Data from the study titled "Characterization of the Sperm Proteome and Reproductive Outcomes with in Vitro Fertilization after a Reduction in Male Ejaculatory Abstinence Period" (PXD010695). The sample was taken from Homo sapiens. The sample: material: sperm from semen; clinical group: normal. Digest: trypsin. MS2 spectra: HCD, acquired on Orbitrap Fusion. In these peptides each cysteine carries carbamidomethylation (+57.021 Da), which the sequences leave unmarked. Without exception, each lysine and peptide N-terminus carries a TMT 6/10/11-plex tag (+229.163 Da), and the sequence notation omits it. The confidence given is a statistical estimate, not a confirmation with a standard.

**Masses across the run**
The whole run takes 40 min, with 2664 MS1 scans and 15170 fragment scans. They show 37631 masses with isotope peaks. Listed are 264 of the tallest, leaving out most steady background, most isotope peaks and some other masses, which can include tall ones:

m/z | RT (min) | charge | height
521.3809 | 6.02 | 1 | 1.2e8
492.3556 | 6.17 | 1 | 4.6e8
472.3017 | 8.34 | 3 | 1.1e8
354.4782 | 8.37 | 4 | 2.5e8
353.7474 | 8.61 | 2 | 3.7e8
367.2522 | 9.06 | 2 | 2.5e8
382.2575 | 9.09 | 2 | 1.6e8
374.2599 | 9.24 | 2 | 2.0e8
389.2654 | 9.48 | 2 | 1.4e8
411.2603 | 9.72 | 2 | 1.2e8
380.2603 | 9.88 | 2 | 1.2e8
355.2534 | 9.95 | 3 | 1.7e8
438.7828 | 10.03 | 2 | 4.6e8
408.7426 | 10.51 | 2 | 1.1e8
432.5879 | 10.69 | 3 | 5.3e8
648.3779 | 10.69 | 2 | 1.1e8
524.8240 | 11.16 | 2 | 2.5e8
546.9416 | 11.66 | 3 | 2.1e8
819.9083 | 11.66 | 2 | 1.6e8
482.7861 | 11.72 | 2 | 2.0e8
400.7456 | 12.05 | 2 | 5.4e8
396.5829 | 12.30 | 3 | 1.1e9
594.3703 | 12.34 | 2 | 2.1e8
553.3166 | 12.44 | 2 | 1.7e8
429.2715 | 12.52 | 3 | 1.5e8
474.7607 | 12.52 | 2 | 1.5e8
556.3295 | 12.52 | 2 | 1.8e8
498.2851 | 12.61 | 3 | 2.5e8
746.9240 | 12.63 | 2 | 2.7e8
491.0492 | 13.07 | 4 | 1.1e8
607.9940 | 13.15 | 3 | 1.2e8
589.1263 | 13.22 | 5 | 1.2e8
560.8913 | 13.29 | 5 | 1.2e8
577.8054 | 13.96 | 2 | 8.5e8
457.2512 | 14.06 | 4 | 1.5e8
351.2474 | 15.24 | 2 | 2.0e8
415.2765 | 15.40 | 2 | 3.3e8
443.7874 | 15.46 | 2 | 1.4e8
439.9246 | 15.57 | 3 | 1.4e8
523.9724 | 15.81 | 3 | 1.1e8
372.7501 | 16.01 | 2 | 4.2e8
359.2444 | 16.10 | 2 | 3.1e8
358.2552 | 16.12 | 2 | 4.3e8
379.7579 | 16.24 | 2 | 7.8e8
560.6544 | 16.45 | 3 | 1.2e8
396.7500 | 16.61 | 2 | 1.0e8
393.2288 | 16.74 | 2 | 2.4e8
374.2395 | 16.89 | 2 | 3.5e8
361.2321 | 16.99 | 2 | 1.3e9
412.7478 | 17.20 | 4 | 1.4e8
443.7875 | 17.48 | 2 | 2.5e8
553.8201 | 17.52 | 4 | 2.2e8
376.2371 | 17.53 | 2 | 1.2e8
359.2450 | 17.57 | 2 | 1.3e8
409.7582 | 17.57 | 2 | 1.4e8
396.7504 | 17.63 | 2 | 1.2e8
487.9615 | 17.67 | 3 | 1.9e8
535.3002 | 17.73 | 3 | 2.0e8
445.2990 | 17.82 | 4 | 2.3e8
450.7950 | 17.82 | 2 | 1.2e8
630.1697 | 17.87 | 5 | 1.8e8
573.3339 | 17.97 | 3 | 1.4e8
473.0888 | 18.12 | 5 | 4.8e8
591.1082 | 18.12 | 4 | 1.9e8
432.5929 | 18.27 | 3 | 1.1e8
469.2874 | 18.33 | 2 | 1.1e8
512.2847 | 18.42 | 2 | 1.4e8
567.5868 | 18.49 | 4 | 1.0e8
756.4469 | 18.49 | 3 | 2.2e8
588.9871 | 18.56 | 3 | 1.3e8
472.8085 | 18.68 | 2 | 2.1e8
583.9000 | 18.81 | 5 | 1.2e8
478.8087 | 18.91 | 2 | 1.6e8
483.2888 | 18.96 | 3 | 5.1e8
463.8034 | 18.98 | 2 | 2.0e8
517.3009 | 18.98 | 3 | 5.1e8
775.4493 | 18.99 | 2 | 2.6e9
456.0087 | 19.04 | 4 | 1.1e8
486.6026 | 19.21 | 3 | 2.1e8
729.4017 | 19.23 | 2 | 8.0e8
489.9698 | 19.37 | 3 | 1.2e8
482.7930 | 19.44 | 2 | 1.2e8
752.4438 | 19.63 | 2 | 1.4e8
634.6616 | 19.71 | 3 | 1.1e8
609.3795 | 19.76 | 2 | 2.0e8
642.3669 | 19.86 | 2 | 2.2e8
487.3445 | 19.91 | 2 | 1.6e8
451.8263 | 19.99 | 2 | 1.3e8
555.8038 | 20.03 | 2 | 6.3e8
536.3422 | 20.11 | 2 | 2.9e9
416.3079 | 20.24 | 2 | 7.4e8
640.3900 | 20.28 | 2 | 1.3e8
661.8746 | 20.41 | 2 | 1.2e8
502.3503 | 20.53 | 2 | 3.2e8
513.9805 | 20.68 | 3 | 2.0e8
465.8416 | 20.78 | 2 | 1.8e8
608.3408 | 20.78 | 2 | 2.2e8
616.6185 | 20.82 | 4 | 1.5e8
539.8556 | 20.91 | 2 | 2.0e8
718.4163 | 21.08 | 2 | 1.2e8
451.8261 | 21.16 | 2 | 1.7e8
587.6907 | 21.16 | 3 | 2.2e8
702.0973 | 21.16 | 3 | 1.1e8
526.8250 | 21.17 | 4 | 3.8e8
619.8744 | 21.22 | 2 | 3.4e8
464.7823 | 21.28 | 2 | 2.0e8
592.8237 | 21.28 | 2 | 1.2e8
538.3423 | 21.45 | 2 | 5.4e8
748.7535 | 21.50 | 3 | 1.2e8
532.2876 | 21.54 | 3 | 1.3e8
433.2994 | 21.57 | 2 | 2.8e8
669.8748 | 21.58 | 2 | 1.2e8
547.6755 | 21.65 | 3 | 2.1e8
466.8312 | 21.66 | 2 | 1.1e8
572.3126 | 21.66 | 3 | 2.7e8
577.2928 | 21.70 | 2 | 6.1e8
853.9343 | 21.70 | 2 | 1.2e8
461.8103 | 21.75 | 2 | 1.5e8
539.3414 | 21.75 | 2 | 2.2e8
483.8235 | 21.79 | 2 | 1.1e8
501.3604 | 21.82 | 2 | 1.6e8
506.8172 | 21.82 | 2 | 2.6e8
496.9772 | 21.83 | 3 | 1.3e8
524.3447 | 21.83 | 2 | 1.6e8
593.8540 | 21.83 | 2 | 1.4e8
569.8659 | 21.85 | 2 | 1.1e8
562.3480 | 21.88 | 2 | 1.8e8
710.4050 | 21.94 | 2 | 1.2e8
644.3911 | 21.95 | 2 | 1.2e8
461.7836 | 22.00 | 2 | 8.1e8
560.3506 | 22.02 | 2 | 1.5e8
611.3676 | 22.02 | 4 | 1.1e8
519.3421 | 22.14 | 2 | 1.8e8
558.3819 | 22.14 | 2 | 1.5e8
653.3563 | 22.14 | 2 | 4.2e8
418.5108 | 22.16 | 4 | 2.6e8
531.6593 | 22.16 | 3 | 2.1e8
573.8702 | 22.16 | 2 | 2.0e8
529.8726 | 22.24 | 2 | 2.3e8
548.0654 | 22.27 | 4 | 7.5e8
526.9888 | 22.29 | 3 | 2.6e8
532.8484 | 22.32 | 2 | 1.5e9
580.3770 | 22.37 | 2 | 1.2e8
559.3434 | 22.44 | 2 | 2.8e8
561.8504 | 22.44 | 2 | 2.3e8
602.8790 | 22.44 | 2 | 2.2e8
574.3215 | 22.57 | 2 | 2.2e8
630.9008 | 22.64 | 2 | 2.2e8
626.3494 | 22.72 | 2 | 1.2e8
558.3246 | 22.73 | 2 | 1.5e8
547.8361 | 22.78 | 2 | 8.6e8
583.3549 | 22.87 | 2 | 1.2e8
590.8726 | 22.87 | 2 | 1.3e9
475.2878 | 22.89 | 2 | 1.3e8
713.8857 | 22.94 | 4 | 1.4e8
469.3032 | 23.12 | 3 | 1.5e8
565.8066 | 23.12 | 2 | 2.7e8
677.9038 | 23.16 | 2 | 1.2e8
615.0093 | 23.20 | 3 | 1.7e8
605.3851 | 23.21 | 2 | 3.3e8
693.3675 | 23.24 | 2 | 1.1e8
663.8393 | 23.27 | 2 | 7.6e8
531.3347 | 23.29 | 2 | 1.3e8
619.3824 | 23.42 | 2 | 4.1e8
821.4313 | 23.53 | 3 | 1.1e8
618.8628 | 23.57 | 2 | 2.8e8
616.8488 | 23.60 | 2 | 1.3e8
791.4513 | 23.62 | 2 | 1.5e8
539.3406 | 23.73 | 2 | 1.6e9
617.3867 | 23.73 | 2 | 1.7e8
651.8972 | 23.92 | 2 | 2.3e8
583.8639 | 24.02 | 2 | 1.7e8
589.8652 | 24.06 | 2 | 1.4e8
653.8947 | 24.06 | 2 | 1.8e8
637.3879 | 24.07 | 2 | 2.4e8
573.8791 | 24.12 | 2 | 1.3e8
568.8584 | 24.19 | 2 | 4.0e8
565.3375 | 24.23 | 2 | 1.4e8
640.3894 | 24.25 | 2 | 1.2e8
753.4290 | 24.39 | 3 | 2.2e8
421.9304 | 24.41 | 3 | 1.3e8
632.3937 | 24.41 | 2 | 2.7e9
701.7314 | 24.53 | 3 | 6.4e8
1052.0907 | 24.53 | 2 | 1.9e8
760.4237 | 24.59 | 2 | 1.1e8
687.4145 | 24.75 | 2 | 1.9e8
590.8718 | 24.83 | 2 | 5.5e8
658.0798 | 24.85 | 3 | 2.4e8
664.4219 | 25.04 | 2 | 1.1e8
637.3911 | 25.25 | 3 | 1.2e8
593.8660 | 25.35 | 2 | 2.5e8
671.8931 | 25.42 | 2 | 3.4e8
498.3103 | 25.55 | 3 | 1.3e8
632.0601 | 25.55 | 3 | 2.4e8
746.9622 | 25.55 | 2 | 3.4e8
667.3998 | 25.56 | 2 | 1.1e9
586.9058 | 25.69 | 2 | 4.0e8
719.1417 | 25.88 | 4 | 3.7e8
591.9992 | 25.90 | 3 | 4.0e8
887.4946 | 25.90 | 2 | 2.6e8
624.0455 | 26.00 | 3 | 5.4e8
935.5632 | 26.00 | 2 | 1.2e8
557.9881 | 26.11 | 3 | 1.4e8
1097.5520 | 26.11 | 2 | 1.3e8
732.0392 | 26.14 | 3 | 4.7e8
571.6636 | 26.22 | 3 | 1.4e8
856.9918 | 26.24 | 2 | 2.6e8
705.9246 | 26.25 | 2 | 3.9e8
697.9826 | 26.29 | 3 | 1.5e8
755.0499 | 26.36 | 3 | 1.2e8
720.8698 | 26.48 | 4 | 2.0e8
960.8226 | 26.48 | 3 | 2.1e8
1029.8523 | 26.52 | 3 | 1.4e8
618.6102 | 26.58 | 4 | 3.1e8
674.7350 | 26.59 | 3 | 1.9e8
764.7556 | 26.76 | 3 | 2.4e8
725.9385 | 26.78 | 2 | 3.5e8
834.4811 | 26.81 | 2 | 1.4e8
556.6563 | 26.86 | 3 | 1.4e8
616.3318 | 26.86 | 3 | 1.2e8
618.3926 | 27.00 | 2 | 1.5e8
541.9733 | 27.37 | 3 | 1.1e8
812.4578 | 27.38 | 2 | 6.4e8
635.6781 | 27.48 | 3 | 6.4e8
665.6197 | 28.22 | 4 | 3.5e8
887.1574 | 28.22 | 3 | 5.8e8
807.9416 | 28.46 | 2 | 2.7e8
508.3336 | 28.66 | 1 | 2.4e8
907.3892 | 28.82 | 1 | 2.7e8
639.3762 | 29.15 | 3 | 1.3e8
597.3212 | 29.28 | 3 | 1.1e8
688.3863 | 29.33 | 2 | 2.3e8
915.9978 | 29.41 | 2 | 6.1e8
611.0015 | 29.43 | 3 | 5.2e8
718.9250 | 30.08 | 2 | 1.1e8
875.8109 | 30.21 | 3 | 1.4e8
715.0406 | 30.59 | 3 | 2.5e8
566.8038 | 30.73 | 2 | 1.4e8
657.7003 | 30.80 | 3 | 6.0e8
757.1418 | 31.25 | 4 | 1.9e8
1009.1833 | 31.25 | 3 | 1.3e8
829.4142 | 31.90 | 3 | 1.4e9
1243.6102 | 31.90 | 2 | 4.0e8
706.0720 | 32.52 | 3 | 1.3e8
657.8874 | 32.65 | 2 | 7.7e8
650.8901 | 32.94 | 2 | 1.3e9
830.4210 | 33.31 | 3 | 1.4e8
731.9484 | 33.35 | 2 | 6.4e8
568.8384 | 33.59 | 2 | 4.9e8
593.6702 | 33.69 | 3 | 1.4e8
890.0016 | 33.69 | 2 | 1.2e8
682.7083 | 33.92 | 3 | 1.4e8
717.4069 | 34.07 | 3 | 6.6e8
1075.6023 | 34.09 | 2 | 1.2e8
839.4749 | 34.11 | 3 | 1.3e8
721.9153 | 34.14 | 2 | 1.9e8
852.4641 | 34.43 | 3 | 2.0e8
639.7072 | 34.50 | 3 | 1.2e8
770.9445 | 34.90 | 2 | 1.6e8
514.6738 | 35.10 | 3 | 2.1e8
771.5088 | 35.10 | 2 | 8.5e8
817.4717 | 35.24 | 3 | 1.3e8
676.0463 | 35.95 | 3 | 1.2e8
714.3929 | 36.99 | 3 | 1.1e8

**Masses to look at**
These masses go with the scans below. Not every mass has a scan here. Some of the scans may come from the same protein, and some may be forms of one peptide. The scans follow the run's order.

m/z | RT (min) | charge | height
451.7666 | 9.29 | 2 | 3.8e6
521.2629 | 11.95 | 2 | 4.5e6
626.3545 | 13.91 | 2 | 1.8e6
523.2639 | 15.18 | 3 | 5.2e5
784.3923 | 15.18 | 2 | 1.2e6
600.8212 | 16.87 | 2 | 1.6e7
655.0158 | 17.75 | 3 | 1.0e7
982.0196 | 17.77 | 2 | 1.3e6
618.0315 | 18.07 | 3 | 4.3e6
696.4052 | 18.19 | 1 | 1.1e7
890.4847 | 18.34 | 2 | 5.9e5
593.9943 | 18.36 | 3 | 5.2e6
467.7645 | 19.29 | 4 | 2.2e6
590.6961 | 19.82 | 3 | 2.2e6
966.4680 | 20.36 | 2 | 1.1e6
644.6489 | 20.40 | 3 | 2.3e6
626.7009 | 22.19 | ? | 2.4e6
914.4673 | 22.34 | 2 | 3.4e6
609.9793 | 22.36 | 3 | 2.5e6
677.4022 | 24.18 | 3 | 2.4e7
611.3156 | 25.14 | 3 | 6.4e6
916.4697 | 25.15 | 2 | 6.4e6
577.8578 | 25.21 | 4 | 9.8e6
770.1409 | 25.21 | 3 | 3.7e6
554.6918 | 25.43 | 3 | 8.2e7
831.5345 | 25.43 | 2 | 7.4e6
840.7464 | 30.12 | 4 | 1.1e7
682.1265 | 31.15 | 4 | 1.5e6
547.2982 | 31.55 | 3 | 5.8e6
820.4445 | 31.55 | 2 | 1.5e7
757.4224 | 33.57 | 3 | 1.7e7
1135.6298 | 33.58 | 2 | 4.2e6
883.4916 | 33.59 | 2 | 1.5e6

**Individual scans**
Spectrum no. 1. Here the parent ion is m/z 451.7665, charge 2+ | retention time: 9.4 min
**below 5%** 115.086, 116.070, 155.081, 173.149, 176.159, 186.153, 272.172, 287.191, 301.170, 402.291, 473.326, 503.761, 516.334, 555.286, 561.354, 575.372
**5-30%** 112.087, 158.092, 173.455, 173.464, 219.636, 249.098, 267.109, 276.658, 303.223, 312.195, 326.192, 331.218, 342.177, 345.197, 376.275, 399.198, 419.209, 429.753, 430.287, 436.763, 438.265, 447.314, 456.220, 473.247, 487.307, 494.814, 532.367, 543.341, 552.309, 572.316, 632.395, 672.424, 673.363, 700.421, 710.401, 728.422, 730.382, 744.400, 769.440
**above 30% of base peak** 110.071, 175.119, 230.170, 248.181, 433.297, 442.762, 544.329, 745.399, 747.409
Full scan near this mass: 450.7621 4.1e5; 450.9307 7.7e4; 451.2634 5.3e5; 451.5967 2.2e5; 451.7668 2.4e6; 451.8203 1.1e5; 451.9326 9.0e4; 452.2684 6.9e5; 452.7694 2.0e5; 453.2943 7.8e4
Peaks accounted for: 175.119 -> y1; 473.247 -> y5; 572.316 -> y6; 331.218 -> b1; 430.287 -> b2; 487.307 -> b3; 544.329 -> b4; 728.422 -> b6; 158.092 -> y1-NH3; 342.177 -> y3-NH3; 399.198 -> y4-NH3; 456.220 -> y5-NH3; 555.286 -> y6-NH3; 710.401 -> b6-H2O; 303.223 -> a1; 402.291 -> a2; 516.334 -> a4; 700.421 -> a6; 442.762 -> p-H2O++; 112.087 -> immonium R-NH3; 230.170 -> cleaved tag
Candidate: TVGGPSR
Certainty: 98%
Source protein: Testis-specific H1 histone (H1-7, Q75WM6)

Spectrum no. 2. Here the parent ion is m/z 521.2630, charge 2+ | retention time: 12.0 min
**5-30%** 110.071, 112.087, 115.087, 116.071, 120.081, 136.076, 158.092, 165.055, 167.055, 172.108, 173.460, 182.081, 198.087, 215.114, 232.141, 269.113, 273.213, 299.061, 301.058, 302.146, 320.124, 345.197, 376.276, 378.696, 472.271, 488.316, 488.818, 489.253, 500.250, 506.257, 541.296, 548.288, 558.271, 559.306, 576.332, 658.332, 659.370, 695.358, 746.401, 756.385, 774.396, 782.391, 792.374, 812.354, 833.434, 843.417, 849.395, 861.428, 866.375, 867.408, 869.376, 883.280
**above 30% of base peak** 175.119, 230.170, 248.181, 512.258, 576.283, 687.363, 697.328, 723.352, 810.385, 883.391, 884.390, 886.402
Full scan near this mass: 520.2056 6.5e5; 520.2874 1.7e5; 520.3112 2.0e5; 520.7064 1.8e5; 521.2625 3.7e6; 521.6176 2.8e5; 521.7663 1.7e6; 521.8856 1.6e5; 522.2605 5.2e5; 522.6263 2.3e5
Peaks accounted for: 175.119 -> y1; 232.141 -> y2; 697.328 -> y7; 345.197 -> b1; 489.253 -> b3; 576.283 -> b4; 723.352 -> b5; 810.385 -> b6; 867.408 -> b7; 158.092 -> y1-NH3; 215.114 -> y2-NH3; 302.146 -> y3-NH3; 558.271 -> b4-H2O; 792.374 -> b6-H2O; 849.395 -> b7-H2O; 548.288 -> a4; 695.358 -> a5; 782.391 -> a6; 512.258 -> p-H2O++; 112.087 -> immonium R-NH3; 120.081 -> immonium F; 230.170 -> cleaved tag
Candidate: DGSSFSGR
Certainty: 99%
Source protein: Adipocyte plasma membrane-associated protein (APMAP, Q9HDC9)

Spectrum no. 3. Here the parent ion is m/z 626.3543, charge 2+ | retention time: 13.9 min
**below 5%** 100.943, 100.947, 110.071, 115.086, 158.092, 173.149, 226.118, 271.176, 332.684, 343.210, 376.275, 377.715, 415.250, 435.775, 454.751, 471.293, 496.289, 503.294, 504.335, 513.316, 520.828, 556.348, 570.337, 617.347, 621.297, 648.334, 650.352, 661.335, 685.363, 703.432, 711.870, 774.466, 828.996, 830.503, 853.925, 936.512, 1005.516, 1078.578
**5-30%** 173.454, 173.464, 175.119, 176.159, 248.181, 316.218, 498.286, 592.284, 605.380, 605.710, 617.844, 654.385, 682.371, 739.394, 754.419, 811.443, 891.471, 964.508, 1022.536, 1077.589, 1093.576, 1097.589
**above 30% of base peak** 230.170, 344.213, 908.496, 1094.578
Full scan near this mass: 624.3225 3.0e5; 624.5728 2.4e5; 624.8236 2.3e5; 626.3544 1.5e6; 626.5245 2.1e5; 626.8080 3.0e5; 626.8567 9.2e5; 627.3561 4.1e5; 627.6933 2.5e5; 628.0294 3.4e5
Peaks accounted for: 175.119 -> y1; 513.316 -> y4; 570.337 -> y5; 754.419 -> y7; 377.715 -> y7++; 811.443 -> y8; 908.496 -> y9; 454.751 -> y9++; 344.213 -> b1; 498.286 -> b3; 682.371 -> b5; 739.394 -> b6; 964.508 -> b8; 1077.589 -> b9; 158.092 -> y1-NH3; 271.176 -> y2-NH3; 496.289 -> y4-NH3; 891.471 -> y9-NH3; 316.218 -> a1; 936.512 -> a8; 617.347 -> p-H2O++; 617.844 -> p-NH3++; 226.118 -> internal PQ; 230.170 -> cleaved tag
Candidate: NPGPSGPQLR
Certainty: 99%
Source protein: Syntaxin-12 (STX12, Q86Y82)

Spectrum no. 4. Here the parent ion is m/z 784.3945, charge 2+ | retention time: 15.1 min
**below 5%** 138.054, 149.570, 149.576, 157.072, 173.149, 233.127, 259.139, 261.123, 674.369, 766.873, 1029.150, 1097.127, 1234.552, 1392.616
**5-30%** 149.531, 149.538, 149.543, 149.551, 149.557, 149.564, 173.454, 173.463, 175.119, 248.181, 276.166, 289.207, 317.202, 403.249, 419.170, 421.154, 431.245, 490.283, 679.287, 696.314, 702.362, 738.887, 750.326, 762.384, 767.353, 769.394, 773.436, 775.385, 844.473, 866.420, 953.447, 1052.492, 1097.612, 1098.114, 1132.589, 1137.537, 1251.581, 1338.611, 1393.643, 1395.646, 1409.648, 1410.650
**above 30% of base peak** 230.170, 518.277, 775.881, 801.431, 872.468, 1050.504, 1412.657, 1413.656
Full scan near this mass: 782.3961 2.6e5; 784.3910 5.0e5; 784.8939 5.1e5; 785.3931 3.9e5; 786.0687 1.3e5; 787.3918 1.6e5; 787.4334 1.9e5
Peaks accounted for: 175.119 -> y1; 276.166 -> y2; 696.314 -> y5; 767.353 -> y6; 866.420 -> y7; 953.447 -> y8; 1050.504 -> y9; 1137.537 -> y10; 1251.581 -> y11; 317.202 -> b1; 431.245 -> b2; 518.277 -> b3; 702.362 -> b5; 801.431 -> b6; 872.468 -> b7; 1132.589 -> b9; 259.139 -> y2-NH3; 419.170 -> y3-NH3; 679.287 -> y5-NH3; 750.326 -> y6-NH3; 1234.552 -> y11-NH3; 289.207 -> a1; 403.249 -> a2; 490.283 -> a3; 674.369 -> a5; 773.436 -> a6; 844.473 -> a7; 775.385 -> p-H2O++; 775.881 -> p-NH3++; 233.127 -> internal PY-CO; 261.123 -> internal PY; 421.154 -> internal PYC; 230.170 -> cleaved tag
Candidate: SNSPSVAPYCTR
Certainty: 99%
Source protein: Tektin-3 (TEKT3, Q9BXF9)

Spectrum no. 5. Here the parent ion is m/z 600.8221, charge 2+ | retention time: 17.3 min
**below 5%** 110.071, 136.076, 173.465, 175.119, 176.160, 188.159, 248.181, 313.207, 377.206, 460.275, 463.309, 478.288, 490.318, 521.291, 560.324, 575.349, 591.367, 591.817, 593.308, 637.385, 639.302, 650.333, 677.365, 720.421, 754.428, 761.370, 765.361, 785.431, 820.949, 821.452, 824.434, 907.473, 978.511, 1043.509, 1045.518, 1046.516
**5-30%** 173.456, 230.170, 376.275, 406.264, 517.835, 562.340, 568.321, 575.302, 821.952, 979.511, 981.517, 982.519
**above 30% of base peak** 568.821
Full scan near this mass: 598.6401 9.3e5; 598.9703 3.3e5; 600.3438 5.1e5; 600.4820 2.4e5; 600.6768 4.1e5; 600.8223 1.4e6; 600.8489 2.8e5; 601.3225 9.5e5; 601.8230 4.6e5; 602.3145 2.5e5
Peaks accounted for: no ion series assigned
Candidate: not identified

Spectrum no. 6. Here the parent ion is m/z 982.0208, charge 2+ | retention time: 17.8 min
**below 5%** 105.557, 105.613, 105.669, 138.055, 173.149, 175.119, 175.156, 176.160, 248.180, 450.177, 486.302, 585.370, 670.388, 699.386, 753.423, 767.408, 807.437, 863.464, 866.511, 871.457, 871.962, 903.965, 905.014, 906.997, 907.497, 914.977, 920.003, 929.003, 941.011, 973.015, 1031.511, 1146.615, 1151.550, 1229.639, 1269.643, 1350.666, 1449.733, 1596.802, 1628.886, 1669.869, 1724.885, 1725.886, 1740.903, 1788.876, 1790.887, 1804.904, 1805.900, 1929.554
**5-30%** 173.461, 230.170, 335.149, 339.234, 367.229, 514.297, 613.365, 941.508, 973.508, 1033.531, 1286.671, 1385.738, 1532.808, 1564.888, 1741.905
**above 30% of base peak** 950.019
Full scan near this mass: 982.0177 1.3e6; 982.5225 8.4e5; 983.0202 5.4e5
Peaks accounted for: 175.119 -> y1; 335.149 -> y2; 450.177 -> y3; 807.437 -> y4; 1033.531 -> y6; 1146.615 -> y7; 1350.666 -> y9; 1449.733 -> y10; 1596.802 -> y11; 367.229 -> b1; 514.297 -> b2; 613.365 -> b3; 670.388 -> b4; 1628.886 -> b10; 1286.671 -> y9-CH4SO; 1385.738 -> y10-CH4SO; 1532.808 -> y11-CH4SO; 753.423 -> b5-CH4SO; 866.511 -> b6-CH4SO; 1564.888 -> b10-CH4SO; 339.234 -> a1; 486.302 -> a2; 585.370 -> a3; 950.019 -> p-CH4SO++; 973.015 -> p-H2O++; 973.508 -> p-NH3++; 699.386 -> internal PEKD; 230.170 -> cleaved tag
Candidate: HFVGM(ox)LPEKDCR
Certainty: 99%
Source protein: Destrin (DSTN, P60981)

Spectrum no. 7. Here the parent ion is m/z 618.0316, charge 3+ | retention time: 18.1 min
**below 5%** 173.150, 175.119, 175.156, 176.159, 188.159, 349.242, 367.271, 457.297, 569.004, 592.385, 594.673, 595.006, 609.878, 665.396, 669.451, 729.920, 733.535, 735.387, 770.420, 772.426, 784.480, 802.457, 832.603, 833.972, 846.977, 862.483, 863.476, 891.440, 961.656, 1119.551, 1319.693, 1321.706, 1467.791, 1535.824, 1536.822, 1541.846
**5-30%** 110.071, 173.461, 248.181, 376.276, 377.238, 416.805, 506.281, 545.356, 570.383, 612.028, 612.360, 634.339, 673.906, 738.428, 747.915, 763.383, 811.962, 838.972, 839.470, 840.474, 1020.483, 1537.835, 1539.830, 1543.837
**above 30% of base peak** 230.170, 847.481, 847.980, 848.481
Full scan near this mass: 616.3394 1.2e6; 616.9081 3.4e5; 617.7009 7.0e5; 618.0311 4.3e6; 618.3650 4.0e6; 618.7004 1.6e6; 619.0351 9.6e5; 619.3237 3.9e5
Peaks accounted for: 376.276 -> y1; 733.535 -> y2; 367.271 -> y2++; 832.603 -> y3; 416.805 -> y3++; 545.356 -> y5++; 609.878 -> y6++; 673.906 -> y7++; 738.428 -> y8++; 377.238 -> b1; 506.281 -> b2; 634.339 -> b3; 763.383 -> b4; 891.440 -> b5; 1020.483 -> b6; 1119.551 -> b7; 665.396 -> y7-NH3++; 729.920 -> y8-NH3++; 349.242 -> a1; 735.387 -> a4; 612.028 -> p-H2O+++; 612.360 -> p-NH3+++; 230.170 -> cleaved tag
Candidate: FEQEQEVKK
Certainty: 99%
Source protein: Dynein regulatory complex subunit 7 (DRC7, Q8IY82)

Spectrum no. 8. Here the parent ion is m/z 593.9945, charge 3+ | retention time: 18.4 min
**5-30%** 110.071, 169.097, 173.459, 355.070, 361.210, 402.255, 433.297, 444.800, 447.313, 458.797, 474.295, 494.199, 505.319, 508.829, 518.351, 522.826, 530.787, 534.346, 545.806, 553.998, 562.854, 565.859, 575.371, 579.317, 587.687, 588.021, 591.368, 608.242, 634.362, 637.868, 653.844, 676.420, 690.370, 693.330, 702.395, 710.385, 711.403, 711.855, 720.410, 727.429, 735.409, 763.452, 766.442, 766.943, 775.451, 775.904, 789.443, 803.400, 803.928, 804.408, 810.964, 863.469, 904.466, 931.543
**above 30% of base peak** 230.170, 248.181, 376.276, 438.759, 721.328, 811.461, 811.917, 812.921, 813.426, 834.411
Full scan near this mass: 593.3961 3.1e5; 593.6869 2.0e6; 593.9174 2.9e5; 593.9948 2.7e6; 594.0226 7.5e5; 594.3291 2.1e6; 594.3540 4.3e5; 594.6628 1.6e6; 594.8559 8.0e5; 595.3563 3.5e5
Peaks accounted for: 376.276 -> y1; 433.297 -> y2; 534.346 -> y3; 591.368 -> y4; 720.410 -> y5; 438.759 -> y6++; 545.806 -> y8++; 653.844 -> y10++; 710.385 -> y11++; 361.210 -> b1; 474.295 -> b2; 690.370 -> b4; 789.443 -> b5; 904.466 -> b6; 530.787 -> b7++; 702.395 -> y5-H2O; 230.170 -> cleaved tag
Candidate: MISEVDREGTGK
Certainty: 99%
Source protein: Centrin-1 (CETN1, Q12798)

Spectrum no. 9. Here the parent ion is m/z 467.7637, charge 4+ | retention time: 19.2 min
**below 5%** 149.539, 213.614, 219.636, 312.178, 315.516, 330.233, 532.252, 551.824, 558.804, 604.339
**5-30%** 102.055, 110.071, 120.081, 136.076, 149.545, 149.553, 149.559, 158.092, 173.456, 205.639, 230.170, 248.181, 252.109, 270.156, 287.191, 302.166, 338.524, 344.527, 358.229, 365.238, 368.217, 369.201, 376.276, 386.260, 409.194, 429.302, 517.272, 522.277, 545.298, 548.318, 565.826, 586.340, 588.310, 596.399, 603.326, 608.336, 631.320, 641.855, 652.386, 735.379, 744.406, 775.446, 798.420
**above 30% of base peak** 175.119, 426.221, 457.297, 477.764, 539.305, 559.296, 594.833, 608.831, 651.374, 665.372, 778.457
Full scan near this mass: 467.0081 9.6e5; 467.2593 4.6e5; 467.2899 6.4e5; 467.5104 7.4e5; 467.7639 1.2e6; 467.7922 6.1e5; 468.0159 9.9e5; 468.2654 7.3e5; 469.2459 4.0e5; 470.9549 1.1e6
Peaks accounted for: 175.119 -> y1; 312.178 -> y2; 369.201 -> y3; 426.221 -> y4; 213.614 -> y4++; 539.305 -> y5; 270.156 -> y5++; 652.386 -> y6; 641.855 -> y11++; 287.191 -> b1; 358.229 -> b2; 457.297 -> b3; 586.340 -> b4; 798.420 -> b6; 477.764 -> b7++; 559.296 -> b8++; 608.831 -> b9++; 665.372 -> b10++; 158.092 -> y1-NH3; 409.194 -> y4-NH3; 522.277 -> y5-NH3; 330.233 -> a2; 429.302 -> a3; 252.109 -> internal GGH; 532.252 -> internal PDRY; 631.320 -> internal PDRYV; 744.406 -> internal PDRYVI; 102.055 -> immonium E; 110.071 -> immonium H; 136.076 -> immonium Y; 230.170 -> cleaved tag
Candidate: GAVEPDRYVILGGHR
Certainty: 99%
Source protein: Glutamate carboxypeptidase 2 (FOLH1, Q04609) (or a close relative)

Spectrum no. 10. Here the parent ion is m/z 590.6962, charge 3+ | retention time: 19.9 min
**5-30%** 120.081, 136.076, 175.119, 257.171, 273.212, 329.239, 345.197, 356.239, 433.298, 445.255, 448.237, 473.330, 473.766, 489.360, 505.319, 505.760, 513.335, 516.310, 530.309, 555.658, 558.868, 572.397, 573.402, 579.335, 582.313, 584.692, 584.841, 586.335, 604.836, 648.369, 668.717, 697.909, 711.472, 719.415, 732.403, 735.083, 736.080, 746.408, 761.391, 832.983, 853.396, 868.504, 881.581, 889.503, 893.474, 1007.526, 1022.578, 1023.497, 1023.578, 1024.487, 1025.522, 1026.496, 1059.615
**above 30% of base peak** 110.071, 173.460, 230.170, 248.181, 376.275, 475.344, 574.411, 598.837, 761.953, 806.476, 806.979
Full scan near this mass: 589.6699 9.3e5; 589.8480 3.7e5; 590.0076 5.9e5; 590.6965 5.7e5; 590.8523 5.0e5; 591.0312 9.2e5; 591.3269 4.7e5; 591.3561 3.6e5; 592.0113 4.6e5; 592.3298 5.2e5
Peaks accounted for: no ion series assigned
Candidate: none found

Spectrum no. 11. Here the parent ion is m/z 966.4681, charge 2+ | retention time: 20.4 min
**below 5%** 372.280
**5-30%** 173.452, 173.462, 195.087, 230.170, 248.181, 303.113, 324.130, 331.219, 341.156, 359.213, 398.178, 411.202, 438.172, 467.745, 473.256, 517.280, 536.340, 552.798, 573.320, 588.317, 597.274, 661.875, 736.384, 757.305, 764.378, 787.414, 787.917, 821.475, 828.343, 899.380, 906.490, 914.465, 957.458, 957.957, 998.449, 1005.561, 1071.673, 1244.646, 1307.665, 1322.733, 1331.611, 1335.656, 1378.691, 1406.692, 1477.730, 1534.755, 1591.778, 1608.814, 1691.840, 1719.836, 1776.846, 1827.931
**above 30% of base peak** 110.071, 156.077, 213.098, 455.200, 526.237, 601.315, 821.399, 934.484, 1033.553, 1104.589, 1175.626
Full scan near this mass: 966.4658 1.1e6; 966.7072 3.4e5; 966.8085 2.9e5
Peaks accounted for: 156.077 -> y1; 213.098 -> y2; 341.156 -> y3; 398.178 -> y4; 455.200 -> y5; 526.237 -> y6; 597.274 -> y7; 757.305 -> y8; 828.343 -> y9; 899.380 -> y10; 998.449 -> y11; 1331.611 -> y14; 359.213 -> b1; 473.256 -> b3; 601.315 -> b4; 764.378 -> b5; 821.399 -> b6; 934.484 -> b7; 1033.553 -> b8; 1104.589 -> b9; 1175.626 -> b10; 1335.656 -> b11; 1406.692 -> b12; 1477.730 -> b13; 1534.755 -> b14; 1591.778 -> b15; 1719.836 -> b16; 1776.846 -> b17; 195.087 -> y2-H2O; 324.130 -> y3-NH3; 438.172 -> y5-NH3; 331.219 -> a1; 573.320 -> a4; 736.384 -> a5; 906.490 -> a7; 1005.561 -> a8; 1307.665 -> a11; 1378.691 -> a12; 1691.840 -> a16; 957.458 -> p-H2O++; 957.957 -> p-NH3++; 303.113 -> internal AAC; 110.071 -> immonium H; 230.170 -> cleaved tag
Candidate: EGGQYGLVAACAAGGQGH
Certainty: 99%
Source protein: Trifunctional enzyme subunit beta, mitochondrial (HADHB, P55084)

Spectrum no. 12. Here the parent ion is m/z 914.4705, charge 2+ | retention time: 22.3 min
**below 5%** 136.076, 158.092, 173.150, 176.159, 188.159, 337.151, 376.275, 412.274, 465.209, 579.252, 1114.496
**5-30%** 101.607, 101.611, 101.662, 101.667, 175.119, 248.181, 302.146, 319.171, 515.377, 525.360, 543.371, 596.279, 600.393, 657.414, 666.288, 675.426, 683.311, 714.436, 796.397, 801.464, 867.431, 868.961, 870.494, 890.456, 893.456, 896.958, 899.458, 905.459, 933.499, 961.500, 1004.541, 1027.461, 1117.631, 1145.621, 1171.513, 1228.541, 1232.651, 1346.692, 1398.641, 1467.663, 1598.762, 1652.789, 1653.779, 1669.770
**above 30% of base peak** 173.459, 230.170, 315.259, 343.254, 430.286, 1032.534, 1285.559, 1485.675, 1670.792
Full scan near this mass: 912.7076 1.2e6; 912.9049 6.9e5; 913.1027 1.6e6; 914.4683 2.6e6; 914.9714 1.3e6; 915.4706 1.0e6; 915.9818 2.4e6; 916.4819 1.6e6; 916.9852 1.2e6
Peaks accounted for: 175.119 -> y1; 319.171 -> y3; 596.279 -> y6; 683.311 -> y7; 796.397 -> y8; 867.431 -> y9; 1027.461 -> y10; 1114.496 -> y11; 1171.513 -> y12; 1228.541 -> y13; 1285.559 -> y14; 1398.641 -> y15; 1485.675 -> y16; 343.254 -> b1; 430.286 -> b2; 543.371 -> b3; 600.393 -> b4; 657.414 -> b5; 714.436 -> b6; 801.464 -> b7; 961.500 -> b8; 1032.534 -> b9; 1145.621 -> b10; 1232.651 -> b11; 1346.692 -> b13; 158.092 -> y1-NH3; 302.146 -> y3-NH3; 465.209 -> y4-NH3; 579.252 -> y6-NH3; 666.288 -> y7-NH3; 1467.663 -> y16-H2O; 412.274 -> b2-H2O; 525.360 -> b3-H2O; 315.259 -> a1; 515.377 -> a3; 933.499 -> a8; 1004.541 -> a9; 1117.631 -> a10; 905.459 -> p-H2O++; 136.076 -> immonium Y; 230.170 -> cleaved tag
Candidate: ISIGGGSCAISGGYGSR
Certainty: 99%
Source protein: Keratin, type II cytoskeletal 6A (KRT6A, P02538) (or a close relative), a common contaminant

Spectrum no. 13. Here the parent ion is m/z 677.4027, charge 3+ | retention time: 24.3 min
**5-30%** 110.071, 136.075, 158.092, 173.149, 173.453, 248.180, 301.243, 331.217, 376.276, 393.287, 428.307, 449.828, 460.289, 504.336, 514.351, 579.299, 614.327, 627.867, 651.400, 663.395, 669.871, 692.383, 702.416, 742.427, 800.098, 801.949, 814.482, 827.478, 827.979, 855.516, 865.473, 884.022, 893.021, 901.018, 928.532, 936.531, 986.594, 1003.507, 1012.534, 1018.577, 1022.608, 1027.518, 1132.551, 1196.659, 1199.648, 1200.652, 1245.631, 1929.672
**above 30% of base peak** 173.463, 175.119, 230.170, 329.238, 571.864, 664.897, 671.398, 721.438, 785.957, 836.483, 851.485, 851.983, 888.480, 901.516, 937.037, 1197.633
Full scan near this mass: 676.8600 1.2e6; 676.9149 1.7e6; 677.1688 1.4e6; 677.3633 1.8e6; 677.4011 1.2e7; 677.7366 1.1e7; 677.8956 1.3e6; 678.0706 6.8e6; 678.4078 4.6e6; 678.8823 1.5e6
Peaks accounted for: 175.119 -> y1; 460.289 -> y4; 702.416 -> y6; 888.480 -> y8; 1003.507 -> y9; 1132.551 -> y10; 1245.631 -> y11; 801.949 -> y12++; 851.485 -> y13++; 329.238 -> b1; 428.307 -> b2; 393.287 -> b3++; 449.828 -> b4++; 514.351 -> b5++; 571.864 -> b6++; 664.897 -> b8++; 721.438 -> b9++; 785.957 -> b10++; 836.483 -> b11++; 893.021 -> b12++; 158.092 -> y1-NH3; 827.478 -> b11-H2O++; 884.022 -> b12-H2O++; 301.243 -> a1; 671.398 -> p-H2O+++; 230.170 -> cleaved tag; 827.979 -> b11-H2O++ 13C; 851.983 -> y13++ 13C
Candidate: VVKLEN(deam)GEIETIAR
Certainty: 99%
Source protein: Adipocyte plasma membrane-associated protein (APMAP, Q9HDC9)

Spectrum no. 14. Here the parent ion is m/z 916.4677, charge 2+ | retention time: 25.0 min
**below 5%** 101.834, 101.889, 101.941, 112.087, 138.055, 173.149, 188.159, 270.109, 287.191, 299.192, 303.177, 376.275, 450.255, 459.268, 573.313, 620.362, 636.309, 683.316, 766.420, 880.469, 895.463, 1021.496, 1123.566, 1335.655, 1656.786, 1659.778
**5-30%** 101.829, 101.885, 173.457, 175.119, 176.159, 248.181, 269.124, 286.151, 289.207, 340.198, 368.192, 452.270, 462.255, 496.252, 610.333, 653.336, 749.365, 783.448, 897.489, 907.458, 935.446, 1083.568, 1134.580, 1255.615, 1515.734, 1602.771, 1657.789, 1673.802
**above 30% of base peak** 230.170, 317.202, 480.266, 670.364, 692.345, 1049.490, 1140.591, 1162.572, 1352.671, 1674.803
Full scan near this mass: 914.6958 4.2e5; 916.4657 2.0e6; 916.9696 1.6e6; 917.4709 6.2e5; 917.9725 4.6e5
Peaks accounted for: 175.119 -> y1; 303.177 -> y2; 459.268 -> y4; 573.313 -> y6; 670.364 -> y7; 783.448 -> y8; 897.489 -> y9; 1083.568 -> y10; 1140.591 -> y11; 1255.615 -> y12; 1352.671 -> y13; 1515.734 -> y14; 317.202 -> b1; 480.266 -> b2; 692.345 -> b4; 749.365 -> b5; 935.446 -> b6; 1049.490 -> b7; 1162.572 -> b8; 286.151 -> y2-NH3; 653.336 -> y7-NH3; 766.420 -> y8-NH3; 880.469 -> y9-NH3; 1123.566 -> y11-NH3; 1335.655 -> y13-NH3; 462.255 -> b2-H2O; 289.207 -> a1; 452.270 -> a2; 1021.496 -> a7; 1134.580 -> a8; 907.458 -> p-H2O++; 269.124 -> internal PGGG; 270.109 -> internal PDG; 368.192 -> internal PGGGV; 496.252 -> internal PGGGVQ; 683.316 -> internal PDGWNL; 112.087 -> immonium R-NH3; 230.170 -> cleaved tag
Candidate: SYPDGWNLPGGGVQR
Certainty: 99%
Source protein: Glutamate carboxypeptidase 2 (FOLH1, Q04609)

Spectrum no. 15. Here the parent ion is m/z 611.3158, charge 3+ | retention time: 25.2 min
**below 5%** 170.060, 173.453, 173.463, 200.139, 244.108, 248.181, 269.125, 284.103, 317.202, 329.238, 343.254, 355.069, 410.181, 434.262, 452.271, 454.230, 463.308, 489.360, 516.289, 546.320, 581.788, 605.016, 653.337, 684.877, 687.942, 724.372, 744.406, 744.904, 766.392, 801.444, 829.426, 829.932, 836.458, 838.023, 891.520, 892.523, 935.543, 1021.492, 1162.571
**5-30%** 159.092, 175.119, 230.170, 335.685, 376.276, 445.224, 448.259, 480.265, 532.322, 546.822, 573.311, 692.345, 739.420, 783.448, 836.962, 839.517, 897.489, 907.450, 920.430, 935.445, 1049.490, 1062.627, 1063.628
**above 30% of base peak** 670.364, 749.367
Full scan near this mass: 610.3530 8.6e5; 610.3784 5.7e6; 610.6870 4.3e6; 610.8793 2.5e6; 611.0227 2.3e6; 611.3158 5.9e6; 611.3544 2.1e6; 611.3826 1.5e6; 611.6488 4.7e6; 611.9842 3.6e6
The same neutral mass as scan 14, at another charge and at about the same time. Shared peaks include that scan's b6, b7, b8, y1, y6, y7, y8 and y9.
Peaks accounted for: 175.119 -> y1; 516.289 -> y5; 573.311 -> y6; 670.364 -> y7; 335.685 -> y7++; 783.448 -> y8; 897.489 -> y9; 317.202 -> b1; 480.265 -> b2; 692.345 -> b4; 749.367 -> b5; 935.445 -> b6; 1049.490 -> b7; 1162.571 -> b8; 653.337 -> y7-NH3; 452.271 -> a2; 907.450 -> a6; 1021.492 -> a7; 244.108 -> internal GW; 269.125 -> internal PGGG; 159.092 -> immonium W; 230.170 -> cleaved tag
Candidate: SYPDGWNLPGGGVQR
Certainty: 99%
Source protein: Glutamate carboxypeptidase 2 (FOLH1, Q04609)

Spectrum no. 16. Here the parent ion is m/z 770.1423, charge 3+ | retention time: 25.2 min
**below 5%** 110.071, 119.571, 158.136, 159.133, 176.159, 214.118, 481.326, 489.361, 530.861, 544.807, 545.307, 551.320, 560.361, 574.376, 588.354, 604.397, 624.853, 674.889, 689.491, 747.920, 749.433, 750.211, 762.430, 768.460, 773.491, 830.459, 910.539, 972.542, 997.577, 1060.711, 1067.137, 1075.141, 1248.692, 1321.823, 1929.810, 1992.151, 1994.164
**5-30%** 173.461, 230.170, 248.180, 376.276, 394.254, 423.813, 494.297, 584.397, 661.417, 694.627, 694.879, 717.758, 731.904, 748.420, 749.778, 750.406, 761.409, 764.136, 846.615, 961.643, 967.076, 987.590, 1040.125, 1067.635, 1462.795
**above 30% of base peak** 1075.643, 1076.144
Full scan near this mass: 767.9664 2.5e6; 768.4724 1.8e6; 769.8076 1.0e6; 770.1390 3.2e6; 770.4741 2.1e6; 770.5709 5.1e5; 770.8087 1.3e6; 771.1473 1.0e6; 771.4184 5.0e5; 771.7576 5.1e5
Peaks accounted for: 376.276 -> y1; 489.361 -> y2; 846.615 -> y3; 423.813 -> y3++; 961.643 -> y4; 481.326 -> y4++; 1060.711 -> y5; 530.861 -> y5++; 604.397 -> y6++; 1321.823 -> y7; 661.417 -> y7++; 768.460 -> y9++; 773.491 -> b3; 987.590 -> b5; 494.297 -> b5++; 551.320 -> b6++; 1248.692 -> b7; 624.853 -> b7++; 1462.795 -> b9; 731.904 -> b9++; 910.539 -> b10++; 967.076 -> b11++; 764.136 -> p-H2O+++; 230.170 -> cleaved tag
Candidate: GKEVDNFVDKLK
Certainty: 99%
Source protein: Coatomer subunit delta (ARCN1, P48444)

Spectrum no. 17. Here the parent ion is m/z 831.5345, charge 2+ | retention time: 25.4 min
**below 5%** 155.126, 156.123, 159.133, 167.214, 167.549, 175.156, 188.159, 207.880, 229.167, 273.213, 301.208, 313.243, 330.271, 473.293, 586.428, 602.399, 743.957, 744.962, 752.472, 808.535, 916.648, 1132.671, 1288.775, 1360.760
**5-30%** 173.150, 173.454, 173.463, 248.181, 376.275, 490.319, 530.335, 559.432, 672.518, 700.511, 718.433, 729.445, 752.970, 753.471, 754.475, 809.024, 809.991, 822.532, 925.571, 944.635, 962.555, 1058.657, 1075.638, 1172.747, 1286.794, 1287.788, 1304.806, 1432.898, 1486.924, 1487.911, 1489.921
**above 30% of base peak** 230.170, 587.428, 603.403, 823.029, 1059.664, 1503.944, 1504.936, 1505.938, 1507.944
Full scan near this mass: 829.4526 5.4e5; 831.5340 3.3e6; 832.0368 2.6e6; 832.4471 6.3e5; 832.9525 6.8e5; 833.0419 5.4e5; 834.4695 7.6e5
Peaks accounted for: 376.275 -> y1; 490.319 -> y2; 603.403 -> y3; 718.433 -> y4; 962.555 -> y6; 1075.638 -> y7; 587.428 -> b1; 700.511 -> b2; 944.635 -> b4; 1059.664 -> b5; 530.335 -> b5++; 1172.747 -> b6; 1286.794 -> b7; 473.293 -> y2-NH3; 559.432 -> a1; 672.518 -> a2; 916.648 -> a4; 822.532 -> p-H2O++; 230.170 -> cleaved tag; 823.029 -> p-H2O++ 13C; 1287.788 -> b7 13C
Candidate: KLMLDLNK
Certainty: 99%
Source protein: Trifunctional enzyme subunit beta, mitochondrial (HADHB, P55084)

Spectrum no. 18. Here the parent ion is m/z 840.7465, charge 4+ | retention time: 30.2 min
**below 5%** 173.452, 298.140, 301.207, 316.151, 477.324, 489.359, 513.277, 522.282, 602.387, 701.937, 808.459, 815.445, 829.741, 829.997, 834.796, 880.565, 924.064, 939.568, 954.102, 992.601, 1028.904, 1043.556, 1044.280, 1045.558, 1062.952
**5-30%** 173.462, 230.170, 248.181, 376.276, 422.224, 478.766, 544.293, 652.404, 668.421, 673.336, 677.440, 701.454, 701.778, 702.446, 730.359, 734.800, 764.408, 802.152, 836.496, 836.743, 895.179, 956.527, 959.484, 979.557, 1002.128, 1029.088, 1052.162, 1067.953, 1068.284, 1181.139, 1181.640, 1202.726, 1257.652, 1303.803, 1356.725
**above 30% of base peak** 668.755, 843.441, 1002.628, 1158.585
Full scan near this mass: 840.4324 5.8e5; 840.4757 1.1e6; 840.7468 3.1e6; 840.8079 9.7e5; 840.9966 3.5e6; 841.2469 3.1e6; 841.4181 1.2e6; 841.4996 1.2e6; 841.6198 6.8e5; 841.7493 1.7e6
Peaks accounted for: 376.276 -> y1; 477.324 -> y2; 677.440 -> y4; 1303.803 -> y8; 652.404 -> y8++; 701.937 -> y9++; 880.565 -> y10++; 954.102 -> y11++; 1002.628 -> y12++; 668.755 -> y12+++; 1052.162 -> y13++; 701.778 -> y13+++; 734.800 -> y14+++; 1202.726 -> y16++; 802.152 -> y16+++; 939.568 -> y20+++; 301.207 -> b1; 544.293 -> b3; 673.336 -> b4; 730.359 -> b5; 843.441 -> b6; 956.527 -> b7; 1043.556 -> b8; 1158.585 -> b9; 1257.652 -> b10; 1356.725 -> b11; 979.557 -> b14++; 1029.088 -> b15++; 895.179 -> b19+++; 815.445 -> a6; 836.496 -> p-NH3++++; 298.140 -> internal LSD-H2O; 316.151 -> internal LSD; 602.387 -> internal PFK; 701.454 -> internal VPFK; 230.170 -> cleaved tag; 702.446 -> y9++ 13C; 836.743 -> p-NH3++++ 13C
Candidate: AQDEGLLSDVVPFKVPGKDTVTK
Certainty: 99%
Source protein: Trifunctional enzyme subunit beta, mitochondrial (HADHB, P55084)

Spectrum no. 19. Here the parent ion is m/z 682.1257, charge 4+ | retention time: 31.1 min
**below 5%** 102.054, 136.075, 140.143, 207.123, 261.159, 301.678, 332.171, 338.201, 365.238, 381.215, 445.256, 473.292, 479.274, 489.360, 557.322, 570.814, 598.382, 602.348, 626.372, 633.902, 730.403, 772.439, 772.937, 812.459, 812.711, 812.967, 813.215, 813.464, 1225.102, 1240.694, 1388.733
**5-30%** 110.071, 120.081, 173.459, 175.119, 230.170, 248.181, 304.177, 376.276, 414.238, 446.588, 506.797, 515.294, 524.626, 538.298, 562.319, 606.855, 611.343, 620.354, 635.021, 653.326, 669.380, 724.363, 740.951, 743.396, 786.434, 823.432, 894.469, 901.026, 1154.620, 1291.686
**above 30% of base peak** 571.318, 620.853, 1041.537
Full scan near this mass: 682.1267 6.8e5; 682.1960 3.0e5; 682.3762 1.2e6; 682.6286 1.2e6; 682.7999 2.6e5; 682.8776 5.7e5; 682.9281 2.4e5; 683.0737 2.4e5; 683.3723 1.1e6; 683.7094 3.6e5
Peaks accounted for: no ion series assigned
Candidate: no reliable match

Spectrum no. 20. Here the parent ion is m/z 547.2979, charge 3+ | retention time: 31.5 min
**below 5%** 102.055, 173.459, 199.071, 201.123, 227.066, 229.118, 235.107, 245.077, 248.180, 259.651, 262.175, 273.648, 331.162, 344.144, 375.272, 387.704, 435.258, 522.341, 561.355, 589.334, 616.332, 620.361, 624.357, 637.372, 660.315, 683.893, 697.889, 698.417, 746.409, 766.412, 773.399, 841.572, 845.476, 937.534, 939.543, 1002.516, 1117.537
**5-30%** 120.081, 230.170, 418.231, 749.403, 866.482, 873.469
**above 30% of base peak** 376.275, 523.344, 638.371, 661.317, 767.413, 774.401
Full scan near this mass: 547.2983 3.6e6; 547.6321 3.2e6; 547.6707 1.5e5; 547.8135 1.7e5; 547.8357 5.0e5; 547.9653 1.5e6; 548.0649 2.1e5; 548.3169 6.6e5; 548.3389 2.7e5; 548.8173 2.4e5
Peaks accounted for: 376.275 -> y1; 523.344 -> y2; 262.175 -> y2++; 638.371 -> y3; 767.413 -> y4; 866.482 -> y5; 418.231 -> b2; 661.317 -> b4; 774.401 -> b5; 873.469 -> b6; 1002.516 -> b7; 1117.537 -> b8; 620.361 -> y3-H2O; 749.403 -> y4-H2O; 746.409 -> a5; 845.476 -> a6; 201.123 -> internal DL-CO; 227.066 -> internal ED-H2O; 229.118 -> internal DL; 245.077 -> internal ED; 344.144 -> internal VED; 102.055 -> immonium E; 120.081 -> immonium F; 230.170 -> cleaved tag
Candidate: GMQDLVEDFK
Certainty: 99%
Source protein: Keratin, type II cytoskeletal 6A (KRT6A, P02538) (or a close relative), a common contaminant

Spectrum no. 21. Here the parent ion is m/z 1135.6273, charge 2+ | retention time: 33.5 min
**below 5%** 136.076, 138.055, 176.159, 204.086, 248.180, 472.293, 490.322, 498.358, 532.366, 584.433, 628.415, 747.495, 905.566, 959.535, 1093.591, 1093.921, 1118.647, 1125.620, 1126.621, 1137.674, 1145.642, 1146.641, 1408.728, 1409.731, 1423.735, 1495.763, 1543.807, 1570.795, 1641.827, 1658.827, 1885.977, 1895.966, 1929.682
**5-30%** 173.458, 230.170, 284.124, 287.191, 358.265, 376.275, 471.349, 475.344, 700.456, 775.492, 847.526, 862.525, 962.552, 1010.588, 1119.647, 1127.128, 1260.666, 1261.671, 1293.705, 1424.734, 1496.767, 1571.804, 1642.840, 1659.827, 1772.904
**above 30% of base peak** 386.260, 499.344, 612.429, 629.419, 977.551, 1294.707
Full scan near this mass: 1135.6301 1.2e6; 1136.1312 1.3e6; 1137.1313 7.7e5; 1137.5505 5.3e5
Peaks accounted for: 376.275 -> y1; 475.344 -> y2; 532.366 -> y3; 629.419 -> y4; 700.456 -> y5; 847.526 -> y6; 1010.588 -> y7; 1125.620 -> y8; 1293.705 -> y10; 1408.728 -> y11; 1495.763 -> y12; 1658.827 -> y13; 287.191 -> b1; 386.260 -> b2; 499.344 -> b3; 612.429 -> b4; 775.492 -> b5; 862.525 -> b6; 977.551 -> b7; 1145.642 -> b9; 1260.666 -> b10; 1423.735 -> b11; 1570.795 -> b12; 1641.827 -> b13; 959.535 -> b7-H2O; 358.265 -> a2; 471.349 -> a3; 584.433 -> a4; 747.495 -> a5; 1126.621 -> p-H2O++; 284.124 -> internal DPA; 136.076 -> immonium Y; 230.170 -> cleaved tag; 1127.128 -> p-H2O++ 13C; 1146.641 -> b9 13C; 1261.671 -> b10 13C; 1659.827 -> y13 13C
Candidate: GVILYSDPADYFAPGVK
Certainty: 99%
Source protein: Glutamate carboxypeptidase 2 (FOLH1, Q04609)

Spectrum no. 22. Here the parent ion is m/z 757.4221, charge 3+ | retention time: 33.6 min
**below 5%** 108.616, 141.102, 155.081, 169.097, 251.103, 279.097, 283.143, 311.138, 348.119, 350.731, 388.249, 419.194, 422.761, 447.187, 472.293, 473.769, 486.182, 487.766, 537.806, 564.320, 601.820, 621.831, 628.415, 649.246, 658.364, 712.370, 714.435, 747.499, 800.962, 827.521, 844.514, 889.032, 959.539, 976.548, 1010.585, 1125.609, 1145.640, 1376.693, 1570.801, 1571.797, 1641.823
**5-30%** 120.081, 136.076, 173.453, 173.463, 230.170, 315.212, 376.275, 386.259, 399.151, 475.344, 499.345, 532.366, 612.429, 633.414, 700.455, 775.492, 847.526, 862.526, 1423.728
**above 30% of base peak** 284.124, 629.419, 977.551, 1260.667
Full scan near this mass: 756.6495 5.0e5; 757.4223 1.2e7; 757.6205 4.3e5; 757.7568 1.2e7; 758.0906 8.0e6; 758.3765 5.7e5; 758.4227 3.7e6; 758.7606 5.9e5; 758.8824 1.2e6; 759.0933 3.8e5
The same neutral mass as scan 21, in a different charge state and at about the same time. The peaks in common include that scan's y1, y2, y3, y4, y5, y6, y7 and y8.
Peaks accounted for: 376.275 -> y1; 475.344 -> y2; 532.366 -> y3; 629.419 -> y4; 315.212 -> y4++; 700.455 -> y5; 350.731 -> y5++; 847.526 -> y6; 1010.585 -> y7; 1125.609 -> y8; 386.259 -> b2; 499.345 -> b3; 612.429 -> b4; 775.492 -> b5; 862.526 -> b6; 977.551 -> b7; 1145.640 -> b9; 1260.667 -> b10; 1423.728 -> b11; 1570.801 -> b12; 1641.823 -> b13; 844.514 -> b6-H2O; 959.539 -> b7-H2O; 747.499 -> a5; 141.102 -> internal PA-CO; 155.081 -> internal PG; 169.097 -> internal PA; 251.103 -> internal YS; 279.097 -> internal DY; 283.143 -> internal YF-CO; 284.124 -> internal DPA; 311.138 -> internal YF; 399.151 -> internal DPAD; 447.187 -> internal PADY; 120.081 -> immonium F; 136.076 -> immonium Y; 230.170 -> cleaved tag; 1571.797 -> b12 13C
Candidate: GVILYSDPADYFAPGVK
Certainty: 99%
Source protein: Glutamate carboxypeptidase 2 (FOLH1, Q04609)

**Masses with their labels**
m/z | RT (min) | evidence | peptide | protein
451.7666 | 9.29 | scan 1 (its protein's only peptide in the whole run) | TVGGPSR | H1-7 (rests on one peptide)
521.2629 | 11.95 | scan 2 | DGSSFSGR | APMAP
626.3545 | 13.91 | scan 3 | NPGPSGPQLR | STX12
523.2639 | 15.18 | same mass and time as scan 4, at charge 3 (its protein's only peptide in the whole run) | SNSPSVAPYCTR | TEKT3 (rests on one peptide)
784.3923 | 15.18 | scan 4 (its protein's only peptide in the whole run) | SNSPSVAPYCTR | TEKT3 (rests on one peptide)
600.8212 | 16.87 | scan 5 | unassigned | -
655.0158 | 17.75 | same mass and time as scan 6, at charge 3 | HFVGM(ox)LPEKDCR | DSTN
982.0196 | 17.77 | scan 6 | HFVGM(ox)LPEKDCR | DSTN
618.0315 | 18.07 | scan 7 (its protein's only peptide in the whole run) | FEQEQEVKK | DRC7 (rests on one peptide)
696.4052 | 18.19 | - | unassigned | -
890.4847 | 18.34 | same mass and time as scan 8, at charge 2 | MISEVDREGTGK | CETN1
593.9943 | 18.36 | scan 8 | MISEVDREGTGK | CETN1
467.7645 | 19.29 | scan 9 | GAVEPDRYVILGGHR | FOLH1 (or a close relative)
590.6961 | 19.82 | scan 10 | unassigned | -
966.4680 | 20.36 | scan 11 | EGGQYGLVAACAAGGQGH | HADHB
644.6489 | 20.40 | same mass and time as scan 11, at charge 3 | EGGQYGLVAACAAGGQGH | HADHB
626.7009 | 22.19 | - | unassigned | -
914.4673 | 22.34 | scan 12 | ISIGGGSCAISGGYGSR | KRT6A (or a close relative), a contaminant
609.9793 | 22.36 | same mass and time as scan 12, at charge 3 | ISIGGGSCAISGGYGSR | KRT6A (or a close relative), a contaminant
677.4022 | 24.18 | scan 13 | VVKLEN(deam)GEIETIAR | APMAP
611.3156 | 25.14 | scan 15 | SYPDGWNLPGGGVQR | FOLH1
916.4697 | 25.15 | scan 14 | SYPDGWNLPGGGVQR | FOLH1
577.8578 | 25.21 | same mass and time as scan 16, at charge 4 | GKEVDNFVDKLK | ARCN1
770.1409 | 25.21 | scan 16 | GKEVDNFVDKLK | ARCN1
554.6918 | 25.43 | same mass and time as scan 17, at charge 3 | KLMLDLNK | HADHB
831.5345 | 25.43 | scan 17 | KLMLDLNK | HADHB
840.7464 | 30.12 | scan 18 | AQDEGLLSDVVPFKVPGKDTVTK | HADHB
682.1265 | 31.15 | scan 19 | unassigned | -
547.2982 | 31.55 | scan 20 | GMQDLVEDFK | KRT6A (or a close relative), a contaminant
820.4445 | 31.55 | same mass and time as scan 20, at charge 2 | GMQDLVEDFK | KRT6A (or a close relative), a contaminant
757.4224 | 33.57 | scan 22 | GVILYSDPADYFAPGVK | FOLH1
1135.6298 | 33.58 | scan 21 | GVILYSDPADYFAPGVK | FOLH1
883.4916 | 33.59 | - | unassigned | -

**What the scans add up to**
- Scans 2 and 13: 2 peptides of Adipocyte plasma membrane-associated protein (APMAP, Q9HDC9). These scans cover residues 30-37 and 121-134 of its 416 residues.
- Scans 9, 14, 15, 21 and 22: 3 peptides of Glutamate carboxypeptidase 2 (FOLH1, Q04609). These scans cover residues 224-255 and 364-378 of its 750 residues. 1 of the peptides could also come from a close relative.
- Scans 11, 17 and 18: 3 peptides of Trifunctional enzyme subunit beta, mitochondrial (HADHB, P55084). These scans cover residues 181-188, 255-277 and 448-465 of its 474 residues.
- Scans 12 and 20: 2 peptides of Keratin, type II cytoskeletal 6A (KRT6A, P02538), a common contaminant. These scans cover residues 70-86 and 241-250 of its 564 residues. 1 of the peptides could also come from a close relative.